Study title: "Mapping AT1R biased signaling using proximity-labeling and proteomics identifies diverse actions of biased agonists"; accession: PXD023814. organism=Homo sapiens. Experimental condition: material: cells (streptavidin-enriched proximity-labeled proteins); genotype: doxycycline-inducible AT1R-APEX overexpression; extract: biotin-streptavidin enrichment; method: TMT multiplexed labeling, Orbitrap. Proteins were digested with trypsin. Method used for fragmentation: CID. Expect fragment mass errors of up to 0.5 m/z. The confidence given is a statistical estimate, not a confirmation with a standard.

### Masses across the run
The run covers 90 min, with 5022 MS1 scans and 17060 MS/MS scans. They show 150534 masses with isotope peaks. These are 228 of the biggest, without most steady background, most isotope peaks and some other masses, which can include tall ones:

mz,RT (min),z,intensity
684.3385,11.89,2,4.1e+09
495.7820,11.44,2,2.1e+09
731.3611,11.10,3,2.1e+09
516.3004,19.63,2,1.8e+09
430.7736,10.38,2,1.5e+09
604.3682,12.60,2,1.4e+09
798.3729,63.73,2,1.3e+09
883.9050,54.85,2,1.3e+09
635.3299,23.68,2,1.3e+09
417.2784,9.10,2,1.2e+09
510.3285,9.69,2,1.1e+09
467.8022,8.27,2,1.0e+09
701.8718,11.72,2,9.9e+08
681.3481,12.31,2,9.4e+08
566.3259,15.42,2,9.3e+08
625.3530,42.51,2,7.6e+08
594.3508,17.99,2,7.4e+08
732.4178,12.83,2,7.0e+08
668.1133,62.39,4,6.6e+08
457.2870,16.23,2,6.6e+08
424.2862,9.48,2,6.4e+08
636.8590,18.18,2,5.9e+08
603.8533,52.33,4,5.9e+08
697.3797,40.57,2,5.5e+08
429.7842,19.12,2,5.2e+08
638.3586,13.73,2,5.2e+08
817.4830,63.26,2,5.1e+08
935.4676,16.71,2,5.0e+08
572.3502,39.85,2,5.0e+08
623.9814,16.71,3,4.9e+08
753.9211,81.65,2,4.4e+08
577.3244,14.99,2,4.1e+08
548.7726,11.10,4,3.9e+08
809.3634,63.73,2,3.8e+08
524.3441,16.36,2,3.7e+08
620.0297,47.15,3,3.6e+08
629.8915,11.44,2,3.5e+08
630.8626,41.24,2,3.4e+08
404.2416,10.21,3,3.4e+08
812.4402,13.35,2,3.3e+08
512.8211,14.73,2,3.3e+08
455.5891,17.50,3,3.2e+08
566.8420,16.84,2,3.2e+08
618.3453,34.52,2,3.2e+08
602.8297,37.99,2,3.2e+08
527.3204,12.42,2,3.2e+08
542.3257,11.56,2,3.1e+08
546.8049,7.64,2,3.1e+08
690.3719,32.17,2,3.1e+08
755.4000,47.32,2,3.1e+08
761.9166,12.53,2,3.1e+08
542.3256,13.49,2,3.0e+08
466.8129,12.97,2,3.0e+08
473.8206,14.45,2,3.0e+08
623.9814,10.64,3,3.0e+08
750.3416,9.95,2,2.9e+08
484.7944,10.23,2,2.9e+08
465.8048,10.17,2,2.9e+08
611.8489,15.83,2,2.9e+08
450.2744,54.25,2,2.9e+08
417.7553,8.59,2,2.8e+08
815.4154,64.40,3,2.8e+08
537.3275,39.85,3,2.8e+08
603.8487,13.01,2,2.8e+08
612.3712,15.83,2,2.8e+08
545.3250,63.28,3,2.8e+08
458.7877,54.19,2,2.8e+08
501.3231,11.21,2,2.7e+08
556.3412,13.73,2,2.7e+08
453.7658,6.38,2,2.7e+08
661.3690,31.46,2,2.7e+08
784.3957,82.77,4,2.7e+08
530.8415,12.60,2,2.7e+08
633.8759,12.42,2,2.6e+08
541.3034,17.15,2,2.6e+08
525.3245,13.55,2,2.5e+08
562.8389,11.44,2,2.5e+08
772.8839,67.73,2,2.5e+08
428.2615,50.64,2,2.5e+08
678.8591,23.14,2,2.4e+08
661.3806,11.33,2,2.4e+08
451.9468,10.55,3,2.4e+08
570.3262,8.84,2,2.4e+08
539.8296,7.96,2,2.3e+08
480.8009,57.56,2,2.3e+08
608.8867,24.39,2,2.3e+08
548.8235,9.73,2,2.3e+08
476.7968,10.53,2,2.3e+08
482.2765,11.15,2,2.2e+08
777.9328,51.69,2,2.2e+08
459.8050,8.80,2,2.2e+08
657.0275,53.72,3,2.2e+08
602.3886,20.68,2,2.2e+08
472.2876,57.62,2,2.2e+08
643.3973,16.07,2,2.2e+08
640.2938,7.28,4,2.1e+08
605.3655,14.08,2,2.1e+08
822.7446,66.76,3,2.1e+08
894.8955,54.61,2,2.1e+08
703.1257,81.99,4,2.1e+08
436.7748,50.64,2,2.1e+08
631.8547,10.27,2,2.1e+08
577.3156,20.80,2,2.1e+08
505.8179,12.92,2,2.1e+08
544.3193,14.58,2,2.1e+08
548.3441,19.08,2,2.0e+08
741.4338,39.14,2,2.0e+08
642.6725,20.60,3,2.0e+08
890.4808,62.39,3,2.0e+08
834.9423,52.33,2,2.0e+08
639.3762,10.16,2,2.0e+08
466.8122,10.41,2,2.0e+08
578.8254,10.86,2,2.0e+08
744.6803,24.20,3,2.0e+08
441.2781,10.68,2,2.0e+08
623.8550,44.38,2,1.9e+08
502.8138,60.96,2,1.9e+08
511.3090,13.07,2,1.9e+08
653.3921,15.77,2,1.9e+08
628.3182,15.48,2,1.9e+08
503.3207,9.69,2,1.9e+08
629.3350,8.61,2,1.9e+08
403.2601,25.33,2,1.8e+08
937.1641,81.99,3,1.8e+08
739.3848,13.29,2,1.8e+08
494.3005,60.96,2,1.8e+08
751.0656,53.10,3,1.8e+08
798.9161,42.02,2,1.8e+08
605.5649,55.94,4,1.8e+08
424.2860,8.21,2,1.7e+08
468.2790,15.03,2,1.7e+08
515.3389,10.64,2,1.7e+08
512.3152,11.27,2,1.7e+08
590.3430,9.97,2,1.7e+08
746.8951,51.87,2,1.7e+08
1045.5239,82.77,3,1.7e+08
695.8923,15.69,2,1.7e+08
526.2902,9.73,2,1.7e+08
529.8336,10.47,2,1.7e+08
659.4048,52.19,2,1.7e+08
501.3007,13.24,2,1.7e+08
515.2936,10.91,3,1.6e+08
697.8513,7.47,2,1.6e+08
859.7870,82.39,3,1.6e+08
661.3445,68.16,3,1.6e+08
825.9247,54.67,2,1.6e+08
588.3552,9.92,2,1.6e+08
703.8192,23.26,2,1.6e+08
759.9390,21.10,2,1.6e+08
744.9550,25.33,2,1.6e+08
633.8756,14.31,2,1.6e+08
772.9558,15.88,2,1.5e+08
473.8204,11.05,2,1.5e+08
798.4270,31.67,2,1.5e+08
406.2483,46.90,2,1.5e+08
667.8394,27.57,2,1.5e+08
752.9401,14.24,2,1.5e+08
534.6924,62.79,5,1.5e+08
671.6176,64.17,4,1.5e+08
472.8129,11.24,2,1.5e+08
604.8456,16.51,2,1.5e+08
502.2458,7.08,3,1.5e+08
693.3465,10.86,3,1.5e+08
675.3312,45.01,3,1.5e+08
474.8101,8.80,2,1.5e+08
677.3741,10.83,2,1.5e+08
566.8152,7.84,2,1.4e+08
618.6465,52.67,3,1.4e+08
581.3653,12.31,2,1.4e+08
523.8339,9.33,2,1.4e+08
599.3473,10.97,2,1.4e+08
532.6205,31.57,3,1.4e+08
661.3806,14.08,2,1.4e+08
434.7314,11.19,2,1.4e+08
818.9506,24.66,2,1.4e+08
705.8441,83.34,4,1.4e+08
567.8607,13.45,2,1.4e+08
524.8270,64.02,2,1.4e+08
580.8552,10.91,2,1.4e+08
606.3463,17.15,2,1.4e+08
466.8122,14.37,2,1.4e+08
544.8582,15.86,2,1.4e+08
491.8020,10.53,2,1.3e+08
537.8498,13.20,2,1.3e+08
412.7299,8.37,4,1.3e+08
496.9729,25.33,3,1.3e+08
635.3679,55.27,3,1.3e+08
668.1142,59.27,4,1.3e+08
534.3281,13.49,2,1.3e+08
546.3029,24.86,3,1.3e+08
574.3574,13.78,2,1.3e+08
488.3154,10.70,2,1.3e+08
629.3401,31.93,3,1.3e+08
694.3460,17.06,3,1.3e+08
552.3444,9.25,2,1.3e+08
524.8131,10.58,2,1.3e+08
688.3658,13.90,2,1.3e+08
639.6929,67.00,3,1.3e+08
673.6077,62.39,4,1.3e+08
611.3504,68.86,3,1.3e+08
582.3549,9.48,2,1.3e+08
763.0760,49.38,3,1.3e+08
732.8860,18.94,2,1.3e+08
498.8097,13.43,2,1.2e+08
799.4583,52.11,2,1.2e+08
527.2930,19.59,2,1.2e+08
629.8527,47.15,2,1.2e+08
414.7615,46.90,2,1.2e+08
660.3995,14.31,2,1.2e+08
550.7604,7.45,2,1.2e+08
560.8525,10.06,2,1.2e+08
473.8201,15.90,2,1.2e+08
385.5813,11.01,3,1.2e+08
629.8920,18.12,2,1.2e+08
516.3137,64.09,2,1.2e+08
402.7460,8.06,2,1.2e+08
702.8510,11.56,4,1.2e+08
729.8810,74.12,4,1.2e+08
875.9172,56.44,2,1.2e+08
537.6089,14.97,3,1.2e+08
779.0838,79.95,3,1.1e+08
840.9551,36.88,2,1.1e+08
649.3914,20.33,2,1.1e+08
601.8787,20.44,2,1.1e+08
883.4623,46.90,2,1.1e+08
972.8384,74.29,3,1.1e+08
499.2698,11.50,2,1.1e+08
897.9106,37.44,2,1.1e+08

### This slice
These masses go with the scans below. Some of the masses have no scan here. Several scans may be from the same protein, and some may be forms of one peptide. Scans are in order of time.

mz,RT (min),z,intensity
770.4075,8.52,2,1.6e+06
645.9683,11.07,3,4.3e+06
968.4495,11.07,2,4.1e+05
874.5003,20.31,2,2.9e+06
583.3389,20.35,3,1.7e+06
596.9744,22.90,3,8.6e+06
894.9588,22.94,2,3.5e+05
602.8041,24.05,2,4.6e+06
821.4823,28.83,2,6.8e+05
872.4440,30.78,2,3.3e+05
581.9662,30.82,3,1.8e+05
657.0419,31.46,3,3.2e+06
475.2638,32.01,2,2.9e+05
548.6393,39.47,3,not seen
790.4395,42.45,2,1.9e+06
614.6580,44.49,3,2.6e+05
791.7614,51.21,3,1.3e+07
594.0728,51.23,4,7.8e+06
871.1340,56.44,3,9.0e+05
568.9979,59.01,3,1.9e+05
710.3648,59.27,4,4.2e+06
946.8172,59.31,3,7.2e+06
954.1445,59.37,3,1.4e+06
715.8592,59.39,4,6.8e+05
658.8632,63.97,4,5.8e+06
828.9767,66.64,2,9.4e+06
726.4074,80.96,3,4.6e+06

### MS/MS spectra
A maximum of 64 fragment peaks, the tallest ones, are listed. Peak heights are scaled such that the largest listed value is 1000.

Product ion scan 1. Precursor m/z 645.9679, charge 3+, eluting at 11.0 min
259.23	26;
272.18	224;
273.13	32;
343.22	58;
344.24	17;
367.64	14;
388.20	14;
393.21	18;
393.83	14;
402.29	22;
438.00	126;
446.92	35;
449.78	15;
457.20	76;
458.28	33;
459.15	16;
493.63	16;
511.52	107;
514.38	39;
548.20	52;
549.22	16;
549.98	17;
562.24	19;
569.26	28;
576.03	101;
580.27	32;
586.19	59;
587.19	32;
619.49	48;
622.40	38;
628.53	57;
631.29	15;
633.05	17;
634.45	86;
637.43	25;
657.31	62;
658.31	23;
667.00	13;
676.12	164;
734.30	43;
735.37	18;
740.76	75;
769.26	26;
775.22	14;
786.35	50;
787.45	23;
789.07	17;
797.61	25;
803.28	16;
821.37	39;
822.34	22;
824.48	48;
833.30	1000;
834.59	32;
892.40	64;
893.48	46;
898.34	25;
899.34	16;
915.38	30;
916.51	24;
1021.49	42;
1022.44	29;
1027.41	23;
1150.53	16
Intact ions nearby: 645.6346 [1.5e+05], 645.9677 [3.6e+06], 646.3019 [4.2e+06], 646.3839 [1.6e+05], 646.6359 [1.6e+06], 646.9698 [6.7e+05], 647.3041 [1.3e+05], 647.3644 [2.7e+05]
Putative peptide: (tmt)-GTC(cam)VSSAEEEAENAPR 99%
Marked peaks: 272.18 = y2+; 343.22 = y3+; 457.20 = y4+; 586.19 = y5+; 657.31 = y6+; 786.35 = y7+; 915.38 = y8+; 548.20 = b3+; 734.30 = b5+; 821.37 = b6+; 892.40 = b7+; 1021.49 = b8+; 511.52 = b8++; 1150.53 = b9+; 576.03 = b9++; 676.12 = b11++; 833.30 = b14++; 569.26 = y5-NH3+; 898.34 = y8-NH3+; 1027.41 = y9-NH3+; 259.23 = a1+; 549.22 = b3+ iso1; 658.31 = y6+ iso1; 735.37 = b5+ iso1; 787.45 = y7+ iso1; 822.34 = b6+ iso1; 893.48 = b7+ iso1; 899.34 = y8-NH3+ iso1; 1022.44 = b8+ iso1

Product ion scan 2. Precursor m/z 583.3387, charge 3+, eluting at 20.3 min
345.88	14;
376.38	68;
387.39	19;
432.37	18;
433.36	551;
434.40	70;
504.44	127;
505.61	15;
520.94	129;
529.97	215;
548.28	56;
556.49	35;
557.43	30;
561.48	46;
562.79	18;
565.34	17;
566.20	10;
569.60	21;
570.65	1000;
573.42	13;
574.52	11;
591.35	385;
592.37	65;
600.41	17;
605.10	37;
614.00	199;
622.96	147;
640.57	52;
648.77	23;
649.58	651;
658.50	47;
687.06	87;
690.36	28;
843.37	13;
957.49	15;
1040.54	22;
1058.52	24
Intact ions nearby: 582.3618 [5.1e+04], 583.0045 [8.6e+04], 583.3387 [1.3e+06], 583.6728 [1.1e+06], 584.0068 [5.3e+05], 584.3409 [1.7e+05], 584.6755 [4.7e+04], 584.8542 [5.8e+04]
Putative peptide: (tmt)-TGVLNENTVSAGK(tmt) 99%
Marked peaks: 376.38 = y1+; 433.36 = y2+; 504.44 = y3+; 591.35 = y4+; 690.36 = y5+; 1058.52 = b8+; 529.97 = b8++; 622.96 = b10++; 658.50 = b11++; 687.06 = b12++; 1040.54 = b8-H2O+; 520.94 = b8-H2O++; 570.65 = b9-H2O++; 614.00 = b10-H2O++; 649.58 = b11-H2O++; 434.40 = y2+ iso1; 505.61 = y3+ iso1; 592.37 = y4+ iso1

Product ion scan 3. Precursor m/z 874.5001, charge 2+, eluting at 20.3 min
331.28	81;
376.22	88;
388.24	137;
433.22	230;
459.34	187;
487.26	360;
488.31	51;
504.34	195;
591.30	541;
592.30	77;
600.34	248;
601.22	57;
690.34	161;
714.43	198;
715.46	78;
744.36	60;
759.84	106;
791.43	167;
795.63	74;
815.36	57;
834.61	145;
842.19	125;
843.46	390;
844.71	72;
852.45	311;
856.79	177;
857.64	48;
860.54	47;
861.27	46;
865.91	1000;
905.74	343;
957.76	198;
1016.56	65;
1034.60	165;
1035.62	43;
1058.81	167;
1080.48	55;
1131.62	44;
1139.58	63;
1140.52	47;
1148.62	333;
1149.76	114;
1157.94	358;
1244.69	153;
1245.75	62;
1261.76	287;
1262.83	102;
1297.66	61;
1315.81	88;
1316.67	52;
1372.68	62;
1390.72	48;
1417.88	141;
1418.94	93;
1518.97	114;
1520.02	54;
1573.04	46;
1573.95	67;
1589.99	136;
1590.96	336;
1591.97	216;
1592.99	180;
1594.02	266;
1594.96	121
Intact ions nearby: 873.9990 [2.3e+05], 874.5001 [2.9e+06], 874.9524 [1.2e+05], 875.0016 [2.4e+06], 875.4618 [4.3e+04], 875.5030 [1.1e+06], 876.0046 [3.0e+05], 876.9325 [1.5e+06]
The same neutral mass as scan 2, at another charge and at about the same time. Shared peaks include scan 2's b8+, y1+, y2+, y3+, y4+ and y5+.
Putative peptide: (tmt)-TGVLNENTVSAGK(tmt) 99%
Marked peaks: 376.22 = y1+; 433.22 = y2+; 504.34 = y3+; 591.30 = y4+; 690.34 = y5+; 791.43 = y6+; 905.74 = y7+; 1034.60 = y8+; 1148.62 = y9+; 1261.76 = y10+; 1417.88 = y12+; 331.28 = b1+; 388.24 = b2+; 487.26 = b3+; 600.34 = b4+; 714.43 = b5+; 843.46 = b6+; 957.76 = b7+; 1058.81 = b8+; 1157.94 = b9+; 1244.69 = b10+; 1315.81 = b11+; 1372.68 = b12+; 1016.56 = y8-H2O+; 1131.62 = y9-NH3+; 1139.58 = b9-H2O+; 1297.66 = b11-H2O+; 459.34 = a3+; 865.91 = prec-H2O++; 488.31 = b3+ iso1; 592.30 = y4+ iso1; 601.22 = b4+ iso1; 715.46 = b5+ iso1; 1035.62 = y8+ iso1; 1149.76 = y9+ iso1; 1245.75 = b10+ iso1; 1262.83 = y10+ iso1; 1316.67 = b11+ iso1; 1418.94 = y12+ iso1

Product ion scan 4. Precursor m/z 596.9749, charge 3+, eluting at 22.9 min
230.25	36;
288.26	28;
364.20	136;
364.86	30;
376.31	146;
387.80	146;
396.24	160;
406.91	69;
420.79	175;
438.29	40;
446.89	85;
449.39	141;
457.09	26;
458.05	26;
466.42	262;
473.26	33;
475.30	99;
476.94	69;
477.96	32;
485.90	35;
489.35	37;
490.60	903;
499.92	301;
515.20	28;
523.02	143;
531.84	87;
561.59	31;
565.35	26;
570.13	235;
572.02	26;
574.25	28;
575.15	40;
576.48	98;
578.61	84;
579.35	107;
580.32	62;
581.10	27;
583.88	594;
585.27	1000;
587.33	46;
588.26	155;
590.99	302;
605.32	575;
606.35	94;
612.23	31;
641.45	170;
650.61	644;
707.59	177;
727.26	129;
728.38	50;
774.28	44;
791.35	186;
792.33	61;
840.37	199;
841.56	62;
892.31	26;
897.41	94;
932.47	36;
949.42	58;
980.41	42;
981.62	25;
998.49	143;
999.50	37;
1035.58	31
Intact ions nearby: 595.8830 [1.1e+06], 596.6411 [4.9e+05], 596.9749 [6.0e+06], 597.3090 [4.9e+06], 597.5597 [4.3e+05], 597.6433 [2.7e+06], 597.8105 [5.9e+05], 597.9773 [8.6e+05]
Putative peptide: (tmt)-HNMDIGTWDNK(tmt) 99%
Marked peaks: 376.31 = y1+; 605.32 = y3+; 791.35 = y4+; 396.24 = y4++; 892.31 = y5+; 446.89 = y5++; 949.42 = y6+; 475.30 = y6++; 531.84 = y7++; 612.23 = b3+; 727.26 = b4+; 364.20 = b4++; 840.37 = b5+; 420.79 = b5++; 897.41 = b6+; 449.39 = b6++; 998.49 = b7+; 499.92 = b7++; 650.61 = b9++; 707.59 = b10++; 473.26 = y2-NH3+; 587.33 = y3-H2O+; 588.26 = y3-NH3+; 466.42 = y6-H2O++; 583.88 = b8-H2O++; 641.45 = b9-H2O++; 490.60 = y2+ or b7-H2O++; 590.99 = prec-H2O+++; 606.35 = y3+ iso1; 728.38 = b4+ iso1; 792.33 = y4+ iso1; 841.56 = b5+ iso1; 999.50 = b7+ iso1

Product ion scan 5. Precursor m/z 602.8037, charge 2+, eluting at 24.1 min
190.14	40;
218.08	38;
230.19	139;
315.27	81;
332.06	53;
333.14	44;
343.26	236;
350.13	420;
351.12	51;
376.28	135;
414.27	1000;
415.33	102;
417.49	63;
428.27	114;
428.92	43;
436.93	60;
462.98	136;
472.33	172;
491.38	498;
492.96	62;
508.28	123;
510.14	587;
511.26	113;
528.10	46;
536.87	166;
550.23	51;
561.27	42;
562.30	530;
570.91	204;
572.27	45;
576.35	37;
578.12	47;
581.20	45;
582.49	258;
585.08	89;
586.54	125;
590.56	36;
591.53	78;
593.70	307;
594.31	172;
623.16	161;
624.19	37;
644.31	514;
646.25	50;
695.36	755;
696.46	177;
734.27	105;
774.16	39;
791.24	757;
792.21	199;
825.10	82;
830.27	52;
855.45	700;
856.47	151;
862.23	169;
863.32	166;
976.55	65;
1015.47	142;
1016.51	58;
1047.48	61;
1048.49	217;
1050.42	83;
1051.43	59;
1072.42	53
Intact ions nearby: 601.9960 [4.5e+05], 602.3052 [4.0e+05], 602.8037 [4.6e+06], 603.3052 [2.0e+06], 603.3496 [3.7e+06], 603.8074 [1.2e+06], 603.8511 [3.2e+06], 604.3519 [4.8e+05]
Putative peptide: (tmt)-IAPALC(cam)C(cam)GN 98%
Marked peaks: 190.14 = y2+; 350.13 = y3+; 510.14 = y4+; 623.16 = y5+; 791.24 = y7+; 862.23 = y8+; 343.26 = b1+; 414.27 = b2+; 511.26 = b3+; 695.36 = b5+; 855.45 = b6+; 1015.47 = b7+; 1072.42 = b8+; 332.06 = y3-H2O+; 774.16 = y7-NH3+; 315.27 = a1+; 593.70 = prec-H2O++; 351.12 = y3+ iso1; 415.33 = b2+ iso1; 624.19 = y5+ iso1; 696.46 = b5+ iso1; 792.21 = y7+ iso1; 856.47 = b6+ iso1; 1016.51 = b7+ iso1

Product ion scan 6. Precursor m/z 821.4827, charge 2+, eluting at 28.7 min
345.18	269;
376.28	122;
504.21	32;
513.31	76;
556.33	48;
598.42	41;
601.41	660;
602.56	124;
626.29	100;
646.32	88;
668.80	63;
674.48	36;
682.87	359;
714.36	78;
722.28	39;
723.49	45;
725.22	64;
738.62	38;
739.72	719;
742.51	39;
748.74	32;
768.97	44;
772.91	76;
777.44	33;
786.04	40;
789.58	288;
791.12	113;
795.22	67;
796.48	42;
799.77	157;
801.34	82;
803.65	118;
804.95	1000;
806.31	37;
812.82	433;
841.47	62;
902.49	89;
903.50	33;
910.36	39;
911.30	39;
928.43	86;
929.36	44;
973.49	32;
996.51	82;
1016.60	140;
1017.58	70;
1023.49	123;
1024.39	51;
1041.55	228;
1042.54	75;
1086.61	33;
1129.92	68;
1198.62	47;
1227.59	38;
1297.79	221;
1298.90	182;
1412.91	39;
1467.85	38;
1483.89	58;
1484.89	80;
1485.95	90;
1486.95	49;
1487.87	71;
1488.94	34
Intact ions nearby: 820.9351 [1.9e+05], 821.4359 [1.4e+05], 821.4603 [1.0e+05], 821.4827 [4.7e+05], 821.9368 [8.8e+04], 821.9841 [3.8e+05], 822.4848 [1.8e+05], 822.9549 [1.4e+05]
Putative peptide: (tmt)-DPALNTSLPQK(tmt) 99%
Marked peaks: 376.28 = y1+; 504.21 = y2+; 601.41 = y3+; 714.36 = y4+; 801.34 = y5+; 902.49 = y6+; 1016.60 = y7+; 1297.79 = y10+; 345.18 = b1+; 513.31 = b3+; 626.29 = b4+; 841.47 = b6+; 928.43 = b7+; 1041.55 = b8+; 723.49 = b5-NH3+; 1023.49 = b8-H2O+; 598.42 = a4+; 812.82 = prec-H2O++; 602.56 = y3+ iso1; 903.50 = y6+ iso1; 929.36 = b7+ iso1; 1017.58 = y7+ iso1; 1024.39 = b8-H2O+ iso1; 1042.54 = b8+ iso1; 1298.90 = y10+ iso1

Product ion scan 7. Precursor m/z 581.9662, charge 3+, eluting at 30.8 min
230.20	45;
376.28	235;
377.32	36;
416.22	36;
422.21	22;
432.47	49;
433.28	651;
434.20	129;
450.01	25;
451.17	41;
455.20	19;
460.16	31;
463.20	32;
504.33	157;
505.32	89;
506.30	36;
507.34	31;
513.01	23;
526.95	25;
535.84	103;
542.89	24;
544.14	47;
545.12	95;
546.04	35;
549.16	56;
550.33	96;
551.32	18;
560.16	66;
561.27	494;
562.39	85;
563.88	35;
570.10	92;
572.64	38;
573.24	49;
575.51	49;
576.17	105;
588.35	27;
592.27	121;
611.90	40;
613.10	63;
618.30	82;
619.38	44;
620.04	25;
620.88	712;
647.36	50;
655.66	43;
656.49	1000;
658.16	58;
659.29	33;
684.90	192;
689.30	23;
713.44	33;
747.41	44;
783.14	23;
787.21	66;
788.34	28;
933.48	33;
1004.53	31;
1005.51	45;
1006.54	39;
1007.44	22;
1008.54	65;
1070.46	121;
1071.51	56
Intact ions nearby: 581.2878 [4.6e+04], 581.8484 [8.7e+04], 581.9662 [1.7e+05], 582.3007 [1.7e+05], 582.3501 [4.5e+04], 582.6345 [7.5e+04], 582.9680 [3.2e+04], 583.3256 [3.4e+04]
Putative peptide: (tmt)-MVC(cam)YDDGLGAGK(tmt) 99%
Marked peaks: 376.28 = y1+; 433.28 = y2+; 504.33 = y3+; 561.27 = y4+; 1070.46 = b7+; 535.84 = b7++; 620.88 = b9++; 656.49 = b10++; 684.90 = b11++; 416.22 = y2-NH3+; 592.27 = a3+ or b8++; 576.17 = prec-H2O+++; 377.32 = y1+ iso1; 434.20 = y2+ iso1; 562.39 = y4+ iso1; 1071.51 = b7+ iso1

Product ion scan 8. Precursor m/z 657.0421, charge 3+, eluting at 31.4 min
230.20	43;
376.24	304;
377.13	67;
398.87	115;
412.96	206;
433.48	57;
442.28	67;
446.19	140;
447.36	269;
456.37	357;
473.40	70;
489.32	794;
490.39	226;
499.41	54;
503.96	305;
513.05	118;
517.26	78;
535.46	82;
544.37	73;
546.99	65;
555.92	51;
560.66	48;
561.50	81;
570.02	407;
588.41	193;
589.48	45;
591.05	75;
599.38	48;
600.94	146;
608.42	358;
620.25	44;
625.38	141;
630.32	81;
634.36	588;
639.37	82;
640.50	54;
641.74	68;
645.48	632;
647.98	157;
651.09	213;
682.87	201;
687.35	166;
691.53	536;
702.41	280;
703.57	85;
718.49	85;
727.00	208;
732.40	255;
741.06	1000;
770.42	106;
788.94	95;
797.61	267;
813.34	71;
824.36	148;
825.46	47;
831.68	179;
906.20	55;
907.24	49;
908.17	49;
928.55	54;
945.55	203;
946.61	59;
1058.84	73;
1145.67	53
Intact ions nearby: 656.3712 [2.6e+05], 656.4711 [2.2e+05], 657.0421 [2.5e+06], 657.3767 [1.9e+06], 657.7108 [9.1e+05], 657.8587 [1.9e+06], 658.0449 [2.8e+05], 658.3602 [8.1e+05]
Putative peptide: (tmt)-ASELGHSLNENVLK(tmt) 99%
Marked peaks: 376.24 = y1+; 489.32 = y2+; 588.41 = y3+; 702.41 = y4+; 945.55 = y6+; 473.40 = y6++; 1145.67 = y8+; 641.74 = y9++; 727.00 = y11++; 517.26 = b3+; 630.32 = b4+; 687.35 = b5+; 824.36 = b6+; 412.96 = b6++; 456.37 = b7++; 513.05 = b8++; 570.02 = b9++; 634.36 = b10++; 691.53 = b11++; 741.06 = b12++; 797.61 = b13++; 928.55 = y6-NH3+; 503.96 = b8-H2O++; 625.38 = b10-H2O++; 447.36 = b7-H2O++ or y10+++; 651.09 = prec-H2O+++; 377.13 = y1+ iso1; 490.39 = y2+ iso1; 589.48 = y3+ iso1; 703.57 = y4+ iso1; 825.46 = b6+ iso1; 946.61 = y6+ iso1

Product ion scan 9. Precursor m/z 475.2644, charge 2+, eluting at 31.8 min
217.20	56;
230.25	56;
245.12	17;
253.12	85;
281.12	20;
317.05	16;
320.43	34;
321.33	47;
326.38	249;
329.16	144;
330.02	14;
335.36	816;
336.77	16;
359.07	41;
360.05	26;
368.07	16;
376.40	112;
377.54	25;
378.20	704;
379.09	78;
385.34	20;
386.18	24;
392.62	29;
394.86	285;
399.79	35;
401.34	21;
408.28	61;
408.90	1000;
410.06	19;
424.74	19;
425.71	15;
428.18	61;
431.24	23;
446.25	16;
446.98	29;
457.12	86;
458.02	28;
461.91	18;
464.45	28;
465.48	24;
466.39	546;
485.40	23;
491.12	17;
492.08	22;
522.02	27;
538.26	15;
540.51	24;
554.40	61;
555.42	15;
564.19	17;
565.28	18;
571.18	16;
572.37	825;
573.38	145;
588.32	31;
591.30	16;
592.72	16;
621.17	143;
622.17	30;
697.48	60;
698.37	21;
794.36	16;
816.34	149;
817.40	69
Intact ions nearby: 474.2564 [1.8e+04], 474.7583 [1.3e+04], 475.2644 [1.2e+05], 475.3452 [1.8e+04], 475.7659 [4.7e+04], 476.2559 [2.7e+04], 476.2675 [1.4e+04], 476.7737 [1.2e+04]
Putative peptide: (tmt)-VVGSPFD 99%
Marked peaks: 281.12 = y2+; 378.20 = y3+; 621.17 = y6+; 329.16 = b1+; 428.18 = b2+; 572.37 = b4+; 816.34 = b6+; 457.12 = a3+; 466.39 = prec-H2O++; 379.09 = y3+ iso1; 573.38 = b4+ iso1; 622.17 = y6+ iso1; 817.40 = b6+ iso1

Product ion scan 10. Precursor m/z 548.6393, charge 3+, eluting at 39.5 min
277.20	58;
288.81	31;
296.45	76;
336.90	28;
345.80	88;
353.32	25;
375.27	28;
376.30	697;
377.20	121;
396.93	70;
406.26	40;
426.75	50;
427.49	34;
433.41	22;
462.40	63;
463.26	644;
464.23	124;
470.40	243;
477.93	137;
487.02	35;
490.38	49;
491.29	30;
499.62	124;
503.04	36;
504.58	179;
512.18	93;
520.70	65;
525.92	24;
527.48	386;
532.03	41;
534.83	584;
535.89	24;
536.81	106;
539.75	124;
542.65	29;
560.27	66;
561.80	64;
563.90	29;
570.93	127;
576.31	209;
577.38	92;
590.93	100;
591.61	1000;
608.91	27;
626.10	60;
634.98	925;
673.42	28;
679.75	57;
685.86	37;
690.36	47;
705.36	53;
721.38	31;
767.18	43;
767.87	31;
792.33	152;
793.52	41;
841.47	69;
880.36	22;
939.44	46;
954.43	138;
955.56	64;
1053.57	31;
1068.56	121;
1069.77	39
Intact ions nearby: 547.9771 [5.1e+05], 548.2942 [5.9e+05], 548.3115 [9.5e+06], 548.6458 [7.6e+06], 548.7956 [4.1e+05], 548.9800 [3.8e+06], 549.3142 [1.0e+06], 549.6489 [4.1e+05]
Putative peptide: (tmt)-AYQEAFEISK(tmt) 99%
Marked peaks: 376.30 = y1+; 463.26 = y2+; 576.31 = y3+; 705.36 = y4+; 426.75 = y5++; 462.40 = y6++; 590.93 = y8++; 721.38 = b4+; 792.33 = b5+; 939.44 = b6+; 470.40 = b6++; 1068.56 = b7+; 534.83 = b7++; 591.61 = b8++; 634.98 = b9++; 377.20 = y1+ iso1; 577.38 = y3+ iso1; 793.52 = b5+ iso1

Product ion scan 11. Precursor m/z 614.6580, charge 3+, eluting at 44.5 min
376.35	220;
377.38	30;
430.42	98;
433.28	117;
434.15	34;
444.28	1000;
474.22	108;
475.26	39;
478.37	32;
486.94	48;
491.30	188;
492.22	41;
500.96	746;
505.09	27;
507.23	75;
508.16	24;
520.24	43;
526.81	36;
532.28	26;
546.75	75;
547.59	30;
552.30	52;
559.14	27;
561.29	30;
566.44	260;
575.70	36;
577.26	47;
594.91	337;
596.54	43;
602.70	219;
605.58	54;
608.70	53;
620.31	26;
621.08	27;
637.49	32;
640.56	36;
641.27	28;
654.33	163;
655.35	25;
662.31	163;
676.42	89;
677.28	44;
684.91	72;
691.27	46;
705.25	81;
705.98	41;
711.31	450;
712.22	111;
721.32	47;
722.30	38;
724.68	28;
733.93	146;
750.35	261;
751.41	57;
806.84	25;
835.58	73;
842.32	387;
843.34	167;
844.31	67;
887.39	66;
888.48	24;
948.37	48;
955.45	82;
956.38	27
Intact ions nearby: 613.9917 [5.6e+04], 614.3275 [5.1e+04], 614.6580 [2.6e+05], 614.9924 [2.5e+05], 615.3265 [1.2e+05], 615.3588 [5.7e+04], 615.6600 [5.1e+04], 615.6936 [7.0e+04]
Putative peptide: (tmt)-EDYIHLMGYDK(tmt) 90%
Marked peaks: 376.35 = y1+; 491.30 = y2+; 654.33 = y3+; 711.31 = y4+; 842.32 = y5+; 955.45 = y6+; 478.37 = y6++; 546.75 = y7++; 684.91 = y9++; 474.22 = b2+; 750.35 = b4+; 887.39 = b5+; 444.28 = b5++; 500.96 = b6++; 566.44 = b7++; 594.91 = b8++; 676.42 = b9++; 733.93 = b10++; 377.38 = y1+ iso1; 475.26 = b2+ iso1; 492.22 = y2+ iso1; 655.35 = y3+ iso1; 712.22 = y4+ iso1; 751.41 = b4+ iso1; 843.34 = y5+ iso1; 888.48 = b5+ iso1; 956.38 = y6+ iso1

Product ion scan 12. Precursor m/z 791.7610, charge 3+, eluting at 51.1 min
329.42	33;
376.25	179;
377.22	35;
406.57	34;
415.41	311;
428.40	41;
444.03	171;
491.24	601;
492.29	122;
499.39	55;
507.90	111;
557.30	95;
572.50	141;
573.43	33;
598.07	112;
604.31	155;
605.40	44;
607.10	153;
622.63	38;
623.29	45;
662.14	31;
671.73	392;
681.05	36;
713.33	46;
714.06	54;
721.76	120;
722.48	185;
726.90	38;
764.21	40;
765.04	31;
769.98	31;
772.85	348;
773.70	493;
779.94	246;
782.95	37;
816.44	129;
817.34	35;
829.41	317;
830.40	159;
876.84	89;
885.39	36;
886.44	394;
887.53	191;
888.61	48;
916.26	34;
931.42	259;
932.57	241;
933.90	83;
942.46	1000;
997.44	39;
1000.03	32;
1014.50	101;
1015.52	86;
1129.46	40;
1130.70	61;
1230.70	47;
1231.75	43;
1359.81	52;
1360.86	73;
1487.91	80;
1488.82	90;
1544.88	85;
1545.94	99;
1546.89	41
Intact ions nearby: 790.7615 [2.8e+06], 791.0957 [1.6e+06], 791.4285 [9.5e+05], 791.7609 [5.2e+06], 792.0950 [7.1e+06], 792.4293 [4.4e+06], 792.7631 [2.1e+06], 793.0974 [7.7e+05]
Putative peptide: (tmt)-VVGSPFDPTTEQGPQIDK(tmt) 99%
Marked peaks: 376.25 = y1+; 491.24 = y2+; 604.31 = y3+; 829.41 = y5+; 415.41 = y5++; 886.44 = y6+; 444.03 = y6++; 1014.50 = y7+; 507.90 = y7++; 572.50 = y8++; 623.29 = y9++; 721.76 = y11++; 816.44 = b6+; 931.42 = b7+; 1129.46 = b9+; 1230.70 = b10+; 772.85 = b13++; 885.39 = b15++; 942.46 = b16++; 997.44 = y7-NH3+; 671.73 = b11-H2O++; 876.84 = b15-H2O++ or b15-NH3++; 377.22 = y1+ iso1; 492.29 = y2+ iso1; 605.40 = y3+ iso1; 817.34 = b6+ iso1; 830.40 = y5+ iso1; 887.53 = y6+ iso1; 1231.75 = b10+ iso1

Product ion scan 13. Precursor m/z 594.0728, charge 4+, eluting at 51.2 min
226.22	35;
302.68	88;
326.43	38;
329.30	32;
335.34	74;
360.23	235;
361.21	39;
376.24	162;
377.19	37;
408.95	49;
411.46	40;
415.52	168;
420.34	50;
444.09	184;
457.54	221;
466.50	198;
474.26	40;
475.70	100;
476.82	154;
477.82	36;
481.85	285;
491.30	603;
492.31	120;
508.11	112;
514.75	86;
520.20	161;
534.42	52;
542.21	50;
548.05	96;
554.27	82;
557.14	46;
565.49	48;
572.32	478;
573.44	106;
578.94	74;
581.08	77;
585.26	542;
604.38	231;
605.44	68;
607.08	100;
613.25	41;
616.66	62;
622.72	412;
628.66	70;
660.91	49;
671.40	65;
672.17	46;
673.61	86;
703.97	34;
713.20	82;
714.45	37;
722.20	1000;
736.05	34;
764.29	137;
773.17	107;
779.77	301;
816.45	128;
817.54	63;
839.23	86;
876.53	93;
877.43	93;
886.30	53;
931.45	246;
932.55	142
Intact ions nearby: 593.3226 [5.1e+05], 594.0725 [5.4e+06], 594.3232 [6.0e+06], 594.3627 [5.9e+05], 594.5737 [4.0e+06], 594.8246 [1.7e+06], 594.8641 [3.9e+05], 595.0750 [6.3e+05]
Same neutral mass as scan 12, in a different charge state and at about the same time. Shared peaks include scan 12's b6+, b7+, b13++, y1+, y2+, y3+ and y11++.
Putative peptide: (tmt)-VVGSPFDPTTEQGPQIDK(tmt) 99%
Marked peaks: 376.24 = y1+; 491.30 = y2+; 604.38 = y3+; 302.68 = y3++; 622.72 = y9++; 673.61 = y10++; 722.20 = y11++; 779.77 = y12++; 329.30 = b1+; 572.32 = b4+; 816.45 = b6+; 931.45 = b7+; 773.17 = b13++; 474.26 = y2-NH3+; 554.27 = b4-H2O+; 671.40 = b11-H2O++; 876.53 = b15-H2O++; 377.19 = y1+ iso1; 492.31 = y2+ iso1; 573.44 = b4+ iso1; 605.44 = y3+ iso1; 817.54 = b6+ iso1; 932.55 = b7+ iso1

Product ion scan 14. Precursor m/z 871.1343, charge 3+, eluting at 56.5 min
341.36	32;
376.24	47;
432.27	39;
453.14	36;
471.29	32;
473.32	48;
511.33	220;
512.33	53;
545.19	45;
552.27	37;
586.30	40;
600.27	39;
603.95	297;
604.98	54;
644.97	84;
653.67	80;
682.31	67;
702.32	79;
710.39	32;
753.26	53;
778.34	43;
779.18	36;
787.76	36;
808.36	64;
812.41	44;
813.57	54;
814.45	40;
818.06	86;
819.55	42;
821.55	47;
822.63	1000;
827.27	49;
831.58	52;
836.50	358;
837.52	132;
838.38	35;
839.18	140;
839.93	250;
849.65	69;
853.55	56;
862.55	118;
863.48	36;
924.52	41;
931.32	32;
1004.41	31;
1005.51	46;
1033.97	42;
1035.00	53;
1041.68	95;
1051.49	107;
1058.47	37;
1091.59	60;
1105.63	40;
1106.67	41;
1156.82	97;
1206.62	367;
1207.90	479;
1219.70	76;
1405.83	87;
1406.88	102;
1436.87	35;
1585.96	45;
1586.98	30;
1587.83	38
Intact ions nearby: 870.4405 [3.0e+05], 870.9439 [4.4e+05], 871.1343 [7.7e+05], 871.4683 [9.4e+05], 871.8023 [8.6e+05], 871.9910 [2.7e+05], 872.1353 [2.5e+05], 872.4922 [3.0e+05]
Putative peptide: (tmt)-APLPPMPASQSVPQDLAHIQER 99%
Marked peaks: 432.27 = y3+; 545.19 = y4+; 682.31 = y5+; 753.26 = y6+; 1206.62 = y10+; 603.95 = y10++; 839.93 = y15++; 1051.49 = y19++; 511.33 = b3+; 836.50 = b6+; 1219.70 = b10+; 1405.83 = b12+; 1033.97 = b18++; 644.97 = b11-H2O++ or y11-NH3++; 653.67 = y11++ or b11++; 512.33 = b3+ iso1; 837.52 = b6+ iso1

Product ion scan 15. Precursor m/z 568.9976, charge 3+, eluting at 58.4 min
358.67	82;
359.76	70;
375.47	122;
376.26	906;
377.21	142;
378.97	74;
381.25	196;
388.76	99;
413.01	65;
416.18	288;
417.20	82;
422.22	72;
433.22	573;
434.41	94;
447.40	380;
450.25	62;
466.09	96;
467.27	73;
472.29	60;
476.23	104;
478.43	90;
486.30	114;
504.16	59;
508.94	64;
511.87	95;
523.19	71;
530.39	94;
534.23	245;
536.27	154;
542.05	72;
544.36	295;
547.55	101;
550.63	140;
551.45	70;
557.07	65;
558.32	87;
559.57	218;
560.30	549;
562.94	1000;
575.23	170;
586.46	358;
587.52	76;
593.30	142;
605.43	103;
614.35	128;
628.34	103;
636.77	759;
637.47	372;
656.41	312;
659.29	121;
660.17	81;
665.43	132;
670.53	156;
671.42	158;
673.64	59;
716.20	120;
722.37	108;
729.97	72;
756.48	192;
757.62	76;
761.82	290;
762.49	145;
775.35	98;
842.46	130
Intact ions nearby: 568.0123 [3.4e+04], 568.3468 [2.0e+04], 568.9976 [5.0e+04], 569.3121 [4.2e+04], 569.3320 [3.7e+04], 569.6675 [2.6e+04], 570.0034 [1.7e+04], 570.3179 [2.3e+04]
Putative peptide: (tmt)-LDVATLEEATGK(tmt) 99%
Marked peaks: 376.26 = y1+; 433.22 = y2+; 534.23 = y3+; 605.43 = y4+; 628.34 = b4+; 842.46 = b6+; 486.30 = b7++; 586.46 = b9++; 636.77 = b10++; 665.43 = b11++; 656.41 = b11-H2O++; 562.94 = prec-H2O+++; 377.21 = y1+ iso1; 434.41 = y2+ iso1

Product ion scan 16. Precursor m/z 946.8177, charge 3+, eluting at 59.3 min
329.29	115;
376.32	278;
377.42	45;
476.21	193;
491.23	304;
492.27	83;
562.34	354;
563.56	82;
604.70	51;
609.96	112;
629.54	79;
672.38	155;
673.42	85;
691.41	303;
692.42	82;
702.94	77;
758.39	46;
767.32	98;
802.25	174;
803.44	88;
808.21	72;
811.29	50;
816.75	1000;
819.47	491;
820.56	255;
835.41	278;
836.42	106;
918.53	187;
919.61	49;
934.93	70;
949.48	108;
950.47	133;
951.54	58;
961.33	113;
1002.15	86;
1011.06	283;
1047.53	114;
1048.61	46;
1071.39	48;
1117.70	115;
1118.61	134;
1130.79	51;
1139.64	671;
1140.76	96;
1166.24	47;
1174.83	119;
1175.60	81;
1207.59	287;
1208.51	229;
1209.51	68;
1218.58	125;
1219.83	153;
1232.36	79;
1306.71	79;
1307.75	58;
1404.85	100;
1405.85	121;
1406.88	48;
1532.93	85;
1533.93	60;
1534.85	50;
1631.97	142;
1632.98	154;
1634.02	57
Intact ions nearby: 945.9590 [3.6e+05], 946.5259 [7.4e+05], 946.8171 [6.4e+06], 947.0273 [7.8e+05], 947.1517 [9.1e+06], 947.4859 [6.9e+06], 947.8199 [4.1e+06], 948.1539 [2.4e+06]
Putative peptide: (tmt)-VFPVYNPATGEQVC(cam)EVQEADK(tmt) 99%
Marked peaks: 376.32 = y1+; 491.23 = y2+; 562.34 = y3+; 691.41 = y4+; 819.47 = y5+; 918.53 = y6+; 1047.53 = y7+; 1207.59 = y8+; 1306.71 = y9+; 811.29 = y12++; 329.29 = b1+; 476.21 = b2+; 672.38 = b4+; 835.41 = b5+; 949.48 = b6+; 1117.70 = b8+; 1218.58 = b9+; 609.96 = b9++; 1404.85 = b11+; 702.94 = b11++; 1532.93 = b12+; 767.32 = b12++; 1631.97 = b13+; 816.75 = b13++; 961.33 = b15++; 1174.83 = b19++; 1232.36 = b20++; 629.54 = b10-H2O++; 377.42 = y1+ iso1; 492.27 = y2+ iso1; 673.42 = b4+ iso1; 692.42 = y4+ iso1; 820.56 = y5+ iso1; 836.42 = b5+ iso1; 919.61 = y6+ iso1; 1048.61 = y7+ iso1; 1208.51 = y8+ iso1; 1307.75 = y9+ iso1; 1533.93 = b12+ iso1; 1632.98 = b13+ iso1

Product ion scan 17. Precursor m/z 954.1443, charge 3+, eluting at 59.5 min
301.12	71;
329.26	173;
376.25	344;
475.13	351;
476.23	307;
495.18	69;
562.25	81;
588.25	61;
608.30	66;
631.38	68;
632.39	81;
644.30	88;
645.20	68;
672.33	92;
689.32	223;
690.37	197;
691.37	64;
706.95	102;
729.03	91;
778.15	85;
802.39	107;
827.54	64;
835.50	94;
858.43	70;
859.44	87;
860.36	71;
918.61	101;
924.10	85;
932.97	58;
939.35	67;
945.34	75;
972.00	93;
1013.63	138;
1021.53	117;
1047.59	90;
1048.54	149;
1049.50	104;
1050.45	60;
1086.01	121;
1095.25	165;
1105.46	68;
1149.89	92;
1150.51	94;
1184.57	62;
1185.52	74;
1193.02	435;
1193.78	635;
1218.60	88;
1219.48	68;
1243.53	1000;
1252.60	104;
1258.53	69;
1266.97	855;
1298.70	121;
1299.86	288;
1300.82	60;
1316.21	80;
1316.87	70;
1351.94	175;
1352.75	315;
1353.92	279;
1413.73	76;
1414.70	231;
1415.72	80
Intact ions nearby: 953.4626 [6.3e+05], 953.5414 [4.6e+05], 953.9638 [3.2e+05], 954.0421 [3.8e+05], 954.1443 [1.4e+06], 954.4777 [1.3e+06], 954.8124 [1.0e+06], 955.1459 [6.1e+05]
Relative to scan 16, the neutral mass is about 21.98 Da heavier. The peaks in common include that scan's b1+, b4+, b5+, b9+, y1+, y3+, y6+ and y7+. Moved by the same mass, divided by the ion's charge: scan 16's b12++ to 778.15, b13++ to 827.54, b15++ to 972.00, b19++ to 1185.52, b20++ to 1243.53.
Putative peptide: (tmt)-VFPVYNPATGEQVC(cam)EVQEADK(tmt) plus a sodium ion in place of a proton (+21.982 Da), site not determined 90%
Marked peaks: 376.25 = y1+; 562.25 = y3+; 918.61 = y6+; 1047.59 = y7+; 1013.63 = y16++; 1095.25 = y17++; 1193.02 = y19++; 1266.97 = y20++; 329.26 = b1+; 672.33 = b4+; 835.50 = b5+; 1218.60 = b9+; 778.15 = b12++; 827.54 = b13++; 972.00 = b15++; 1021.53 = b16++; 1150.51 = b18++; 1185.52 = b19++; 1243.53 = b20++; 802.39 = y5-NH3+; 301.12 = a1+; 1086.01 = b17++ or y17-H2O++; 1219.48 = b9+ iso1

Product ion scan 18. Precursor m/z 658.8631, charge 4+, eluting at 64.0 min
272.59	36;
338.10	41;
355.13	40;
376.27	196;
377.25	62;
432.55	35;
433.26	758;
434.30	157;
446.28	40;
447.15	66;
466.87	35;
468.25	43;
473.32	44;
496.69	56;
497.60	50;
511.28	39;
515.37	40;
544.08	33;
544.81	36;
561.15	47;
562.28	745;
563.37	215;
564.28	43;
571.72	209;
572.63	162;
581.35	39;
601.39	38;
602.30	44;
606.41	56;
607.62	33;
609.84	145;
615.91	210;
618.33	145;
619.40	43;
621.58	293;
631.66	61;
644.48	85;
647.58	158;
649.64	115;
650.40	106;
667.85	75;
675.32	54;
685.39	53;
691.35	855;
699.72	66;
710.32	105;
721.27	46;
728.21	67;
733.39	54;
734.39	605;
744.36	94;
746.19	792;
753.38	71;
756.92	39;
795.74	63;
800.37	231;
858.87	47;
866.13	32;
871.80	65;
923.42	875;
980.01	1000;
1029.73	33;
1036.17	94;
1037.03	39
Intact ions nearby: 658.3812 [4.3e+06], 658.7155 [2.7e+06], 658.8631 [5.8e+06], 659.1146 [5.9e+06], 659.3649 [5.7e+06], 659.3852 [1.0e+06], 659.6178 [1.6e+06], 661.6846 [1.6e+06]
Putative peptide: (tmt)-SGEQIFTQDVRPEQLLEGK(tmt) 99%
Marked peaks: 376.27 = y1+; 433.26 = y2+; 562.28 = y3+; 675.32 = y4+; 571.72 = y8++; 649.64 = y9++; 756.92 = y11++; 744.36 = b5+; 618.33 = b9++; 746.19 = b11++; 858.87 = b13++; 923.42 = b14++; 980.01 = b15++; 1036.17 = b16++; 377.25 = y1+ iso1; 434.30 = y2+ iso1; 563.37 = y3+ iso1

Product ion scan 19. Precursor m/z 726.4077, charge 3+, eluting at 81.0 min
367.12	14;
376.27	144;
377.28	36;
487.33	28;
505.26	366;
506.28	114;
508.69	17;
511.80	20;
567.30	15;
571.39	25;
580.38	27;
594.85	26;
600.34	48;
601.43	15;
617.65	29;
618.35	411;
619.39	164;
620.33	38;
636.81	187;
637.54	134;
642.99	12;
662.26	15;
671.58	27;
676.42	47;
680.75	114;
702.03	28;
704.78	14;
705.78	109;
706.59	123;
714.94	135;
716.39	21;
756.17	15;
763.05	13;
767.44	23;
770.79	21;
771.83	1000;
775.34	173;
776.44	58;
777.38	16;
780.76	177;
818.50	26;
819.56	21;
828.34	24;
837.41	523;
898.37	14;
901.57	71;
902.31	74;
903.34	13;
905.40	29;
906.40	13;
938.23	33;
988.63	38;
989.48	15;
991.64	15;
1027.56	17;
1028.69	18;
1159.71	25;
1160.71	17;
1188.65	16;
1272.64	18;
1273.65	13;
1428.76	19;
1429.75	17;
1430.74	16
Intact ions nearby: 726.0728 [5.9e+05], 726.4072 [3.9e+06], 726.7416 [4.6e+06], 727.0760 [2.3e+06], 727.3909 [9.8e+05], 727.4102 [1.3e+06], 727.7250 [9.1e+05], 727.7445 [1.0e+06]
Putative peptide: (tmt)-PYDGIPASEISSILEK(tmt) 99%
Marked peaks: 376.27 = y1+; 505.26 = y2+; 618.35 = y3+; 818.50 = y5+; 905.40 = y6+; 702.03 = y11++; 775.34 = b5+; 1159.71 = b9+; 580.38 = b9++; 1272.64 = b10+; 636.81 = b10++; 680.75 = b11++; 780.76 = b13++; 837.41 = b14++; 901.57 = b15++; 487.33 = y2-H2O+; 600.34 = y3-H2O+; 571.39 = b9-H2O++; 714.94 = b12-H2O++; 771.83 = b13-H2O++; 377.28 = y1+ iso1; 506.28 = y2+ iso1; 601.43 = y3-H2O+ iso1; 619.39 = y3+ iso1; 776.44 = b5+ iso1; 906.40 = y6+ iso1; 1160.71 = b9+ iso1; 1273.65 = b10+ iso1

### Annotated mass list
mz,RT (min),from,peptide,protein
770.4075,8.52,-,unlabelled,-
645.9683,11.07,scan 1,(tmt)-GTC(cam)VSSAEEEAENAPR,EPHA7
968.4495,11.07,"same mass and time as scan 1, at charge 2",(tmt)-GTC(cam)VSSAEEEAENAPR,EPHA7
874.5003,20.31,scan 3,(tmt)-TGVLNENTVSAGK(tmt),EHBP1
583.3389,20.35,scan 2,(tmt)-TGVLNENTVSAGK(tmt),EHBP1
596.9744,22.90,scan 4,(tmt)-HNMDIGTWDNK(tmt),YTHDF1 (or a close relative)
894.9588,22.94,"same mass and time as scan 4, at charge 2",(tmt)-HNMDIGTWDNK(tmt),YTHDF1 (or a close relative)
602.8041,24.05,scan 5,(tmt)-IAPALC(cam)C(cam)GN,ALDH1A2 (or a close relative)
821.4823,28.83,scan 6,(tmt)-DPALNTSLPQK(tmt),RAPGEF6
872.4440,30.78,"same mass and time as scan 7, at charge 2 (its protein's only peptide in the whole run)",(tmt)-MVC(cam)YDDGLGAGK(tmt),ITGB1BP1 (rests on one peptide)
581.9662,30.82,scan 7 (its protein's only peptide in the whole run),(tmt)-MVC(cam)YDDGLGAGK(tmt),ITGB1BP1 (rests on one peptide)
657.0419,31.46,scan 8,(tmt)-ASELGHSLNENVLK(tmt),ARFGAP1
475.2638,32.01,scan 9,(tmt)-VVGSPFD,ALDH1A2
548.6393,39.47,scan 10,(tmt)-AYQEAFEISK(tmt),YWHAZ (or a close relative)
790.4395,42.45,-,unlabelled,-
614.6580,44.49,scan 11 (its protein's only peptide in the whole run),(tmt)-EDYIHLMGYDK(tmt),TMEM70 (rests on one peptide)
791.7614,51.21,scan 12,(tmt)-VVGSPFDPTTEQGPQIDK(tmt),ALDH1A2
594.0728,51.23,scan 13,(tmt)-VVGSPFDPTTEQGPQIDK(tmt),ALDH1A2
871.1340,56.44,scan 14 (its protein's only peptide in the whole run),(tmt)-APLPPMPASQSVPQDLAHIQER,COBLL1 (rests on one peptide)
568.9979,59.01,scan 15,(tmt)-LDVATLEEATGK(tmt),EPHA7
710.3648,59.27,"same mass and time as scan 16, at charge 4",(tmt)-VFPVYNPATGEQVC(cam)EVQEADK(tmt),ALDH1A2
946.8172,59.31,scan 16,(tmt)-VFPVYNPATGEQVC(cam)EVQEADK(tmt),ALDH1A2
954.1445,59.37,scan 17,"(tmt)-VFPVYNPATGEQVC(cam)EVQEADK(tmt) plus a sodium ion in place of a proton (+21.982 Da), site not determined",ALDH1A2
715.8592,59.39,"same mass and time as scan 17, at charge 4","(tmt)-VFPVYNPATGEQVC(cam)EVQEADK(tmt), carrying a sodium ion in place of a proton (+21.982 Da) at an undetermined site",ALDH1A2
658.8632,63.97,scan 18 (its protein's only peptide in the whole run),(tmt)-SGEQIFTQDVRPEQLLEGK(tmt),CASKIN2 (rests on one peptide)
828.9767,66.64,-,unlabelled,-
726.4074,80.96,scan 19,(tmt)-PYDGIPASEISSILEK(tmt),EGFR

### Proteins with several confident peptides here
- Scans 1 and 15: 2 peptides of Ephrin type-A receptor 7 (EPHA7, Q15375). These scans cover residues 232-247 and 530-541 of its 998 residues.
- Scans 5, 9, 12, 13, 16 and 17: 4 peptides of Retinal dehydrogenase 2 (ALDH1A2, O94788). These scans cover residues 54-74, 197-205 and 348-365 of its 518 residues. 1 of the peptides could also come from a close relative.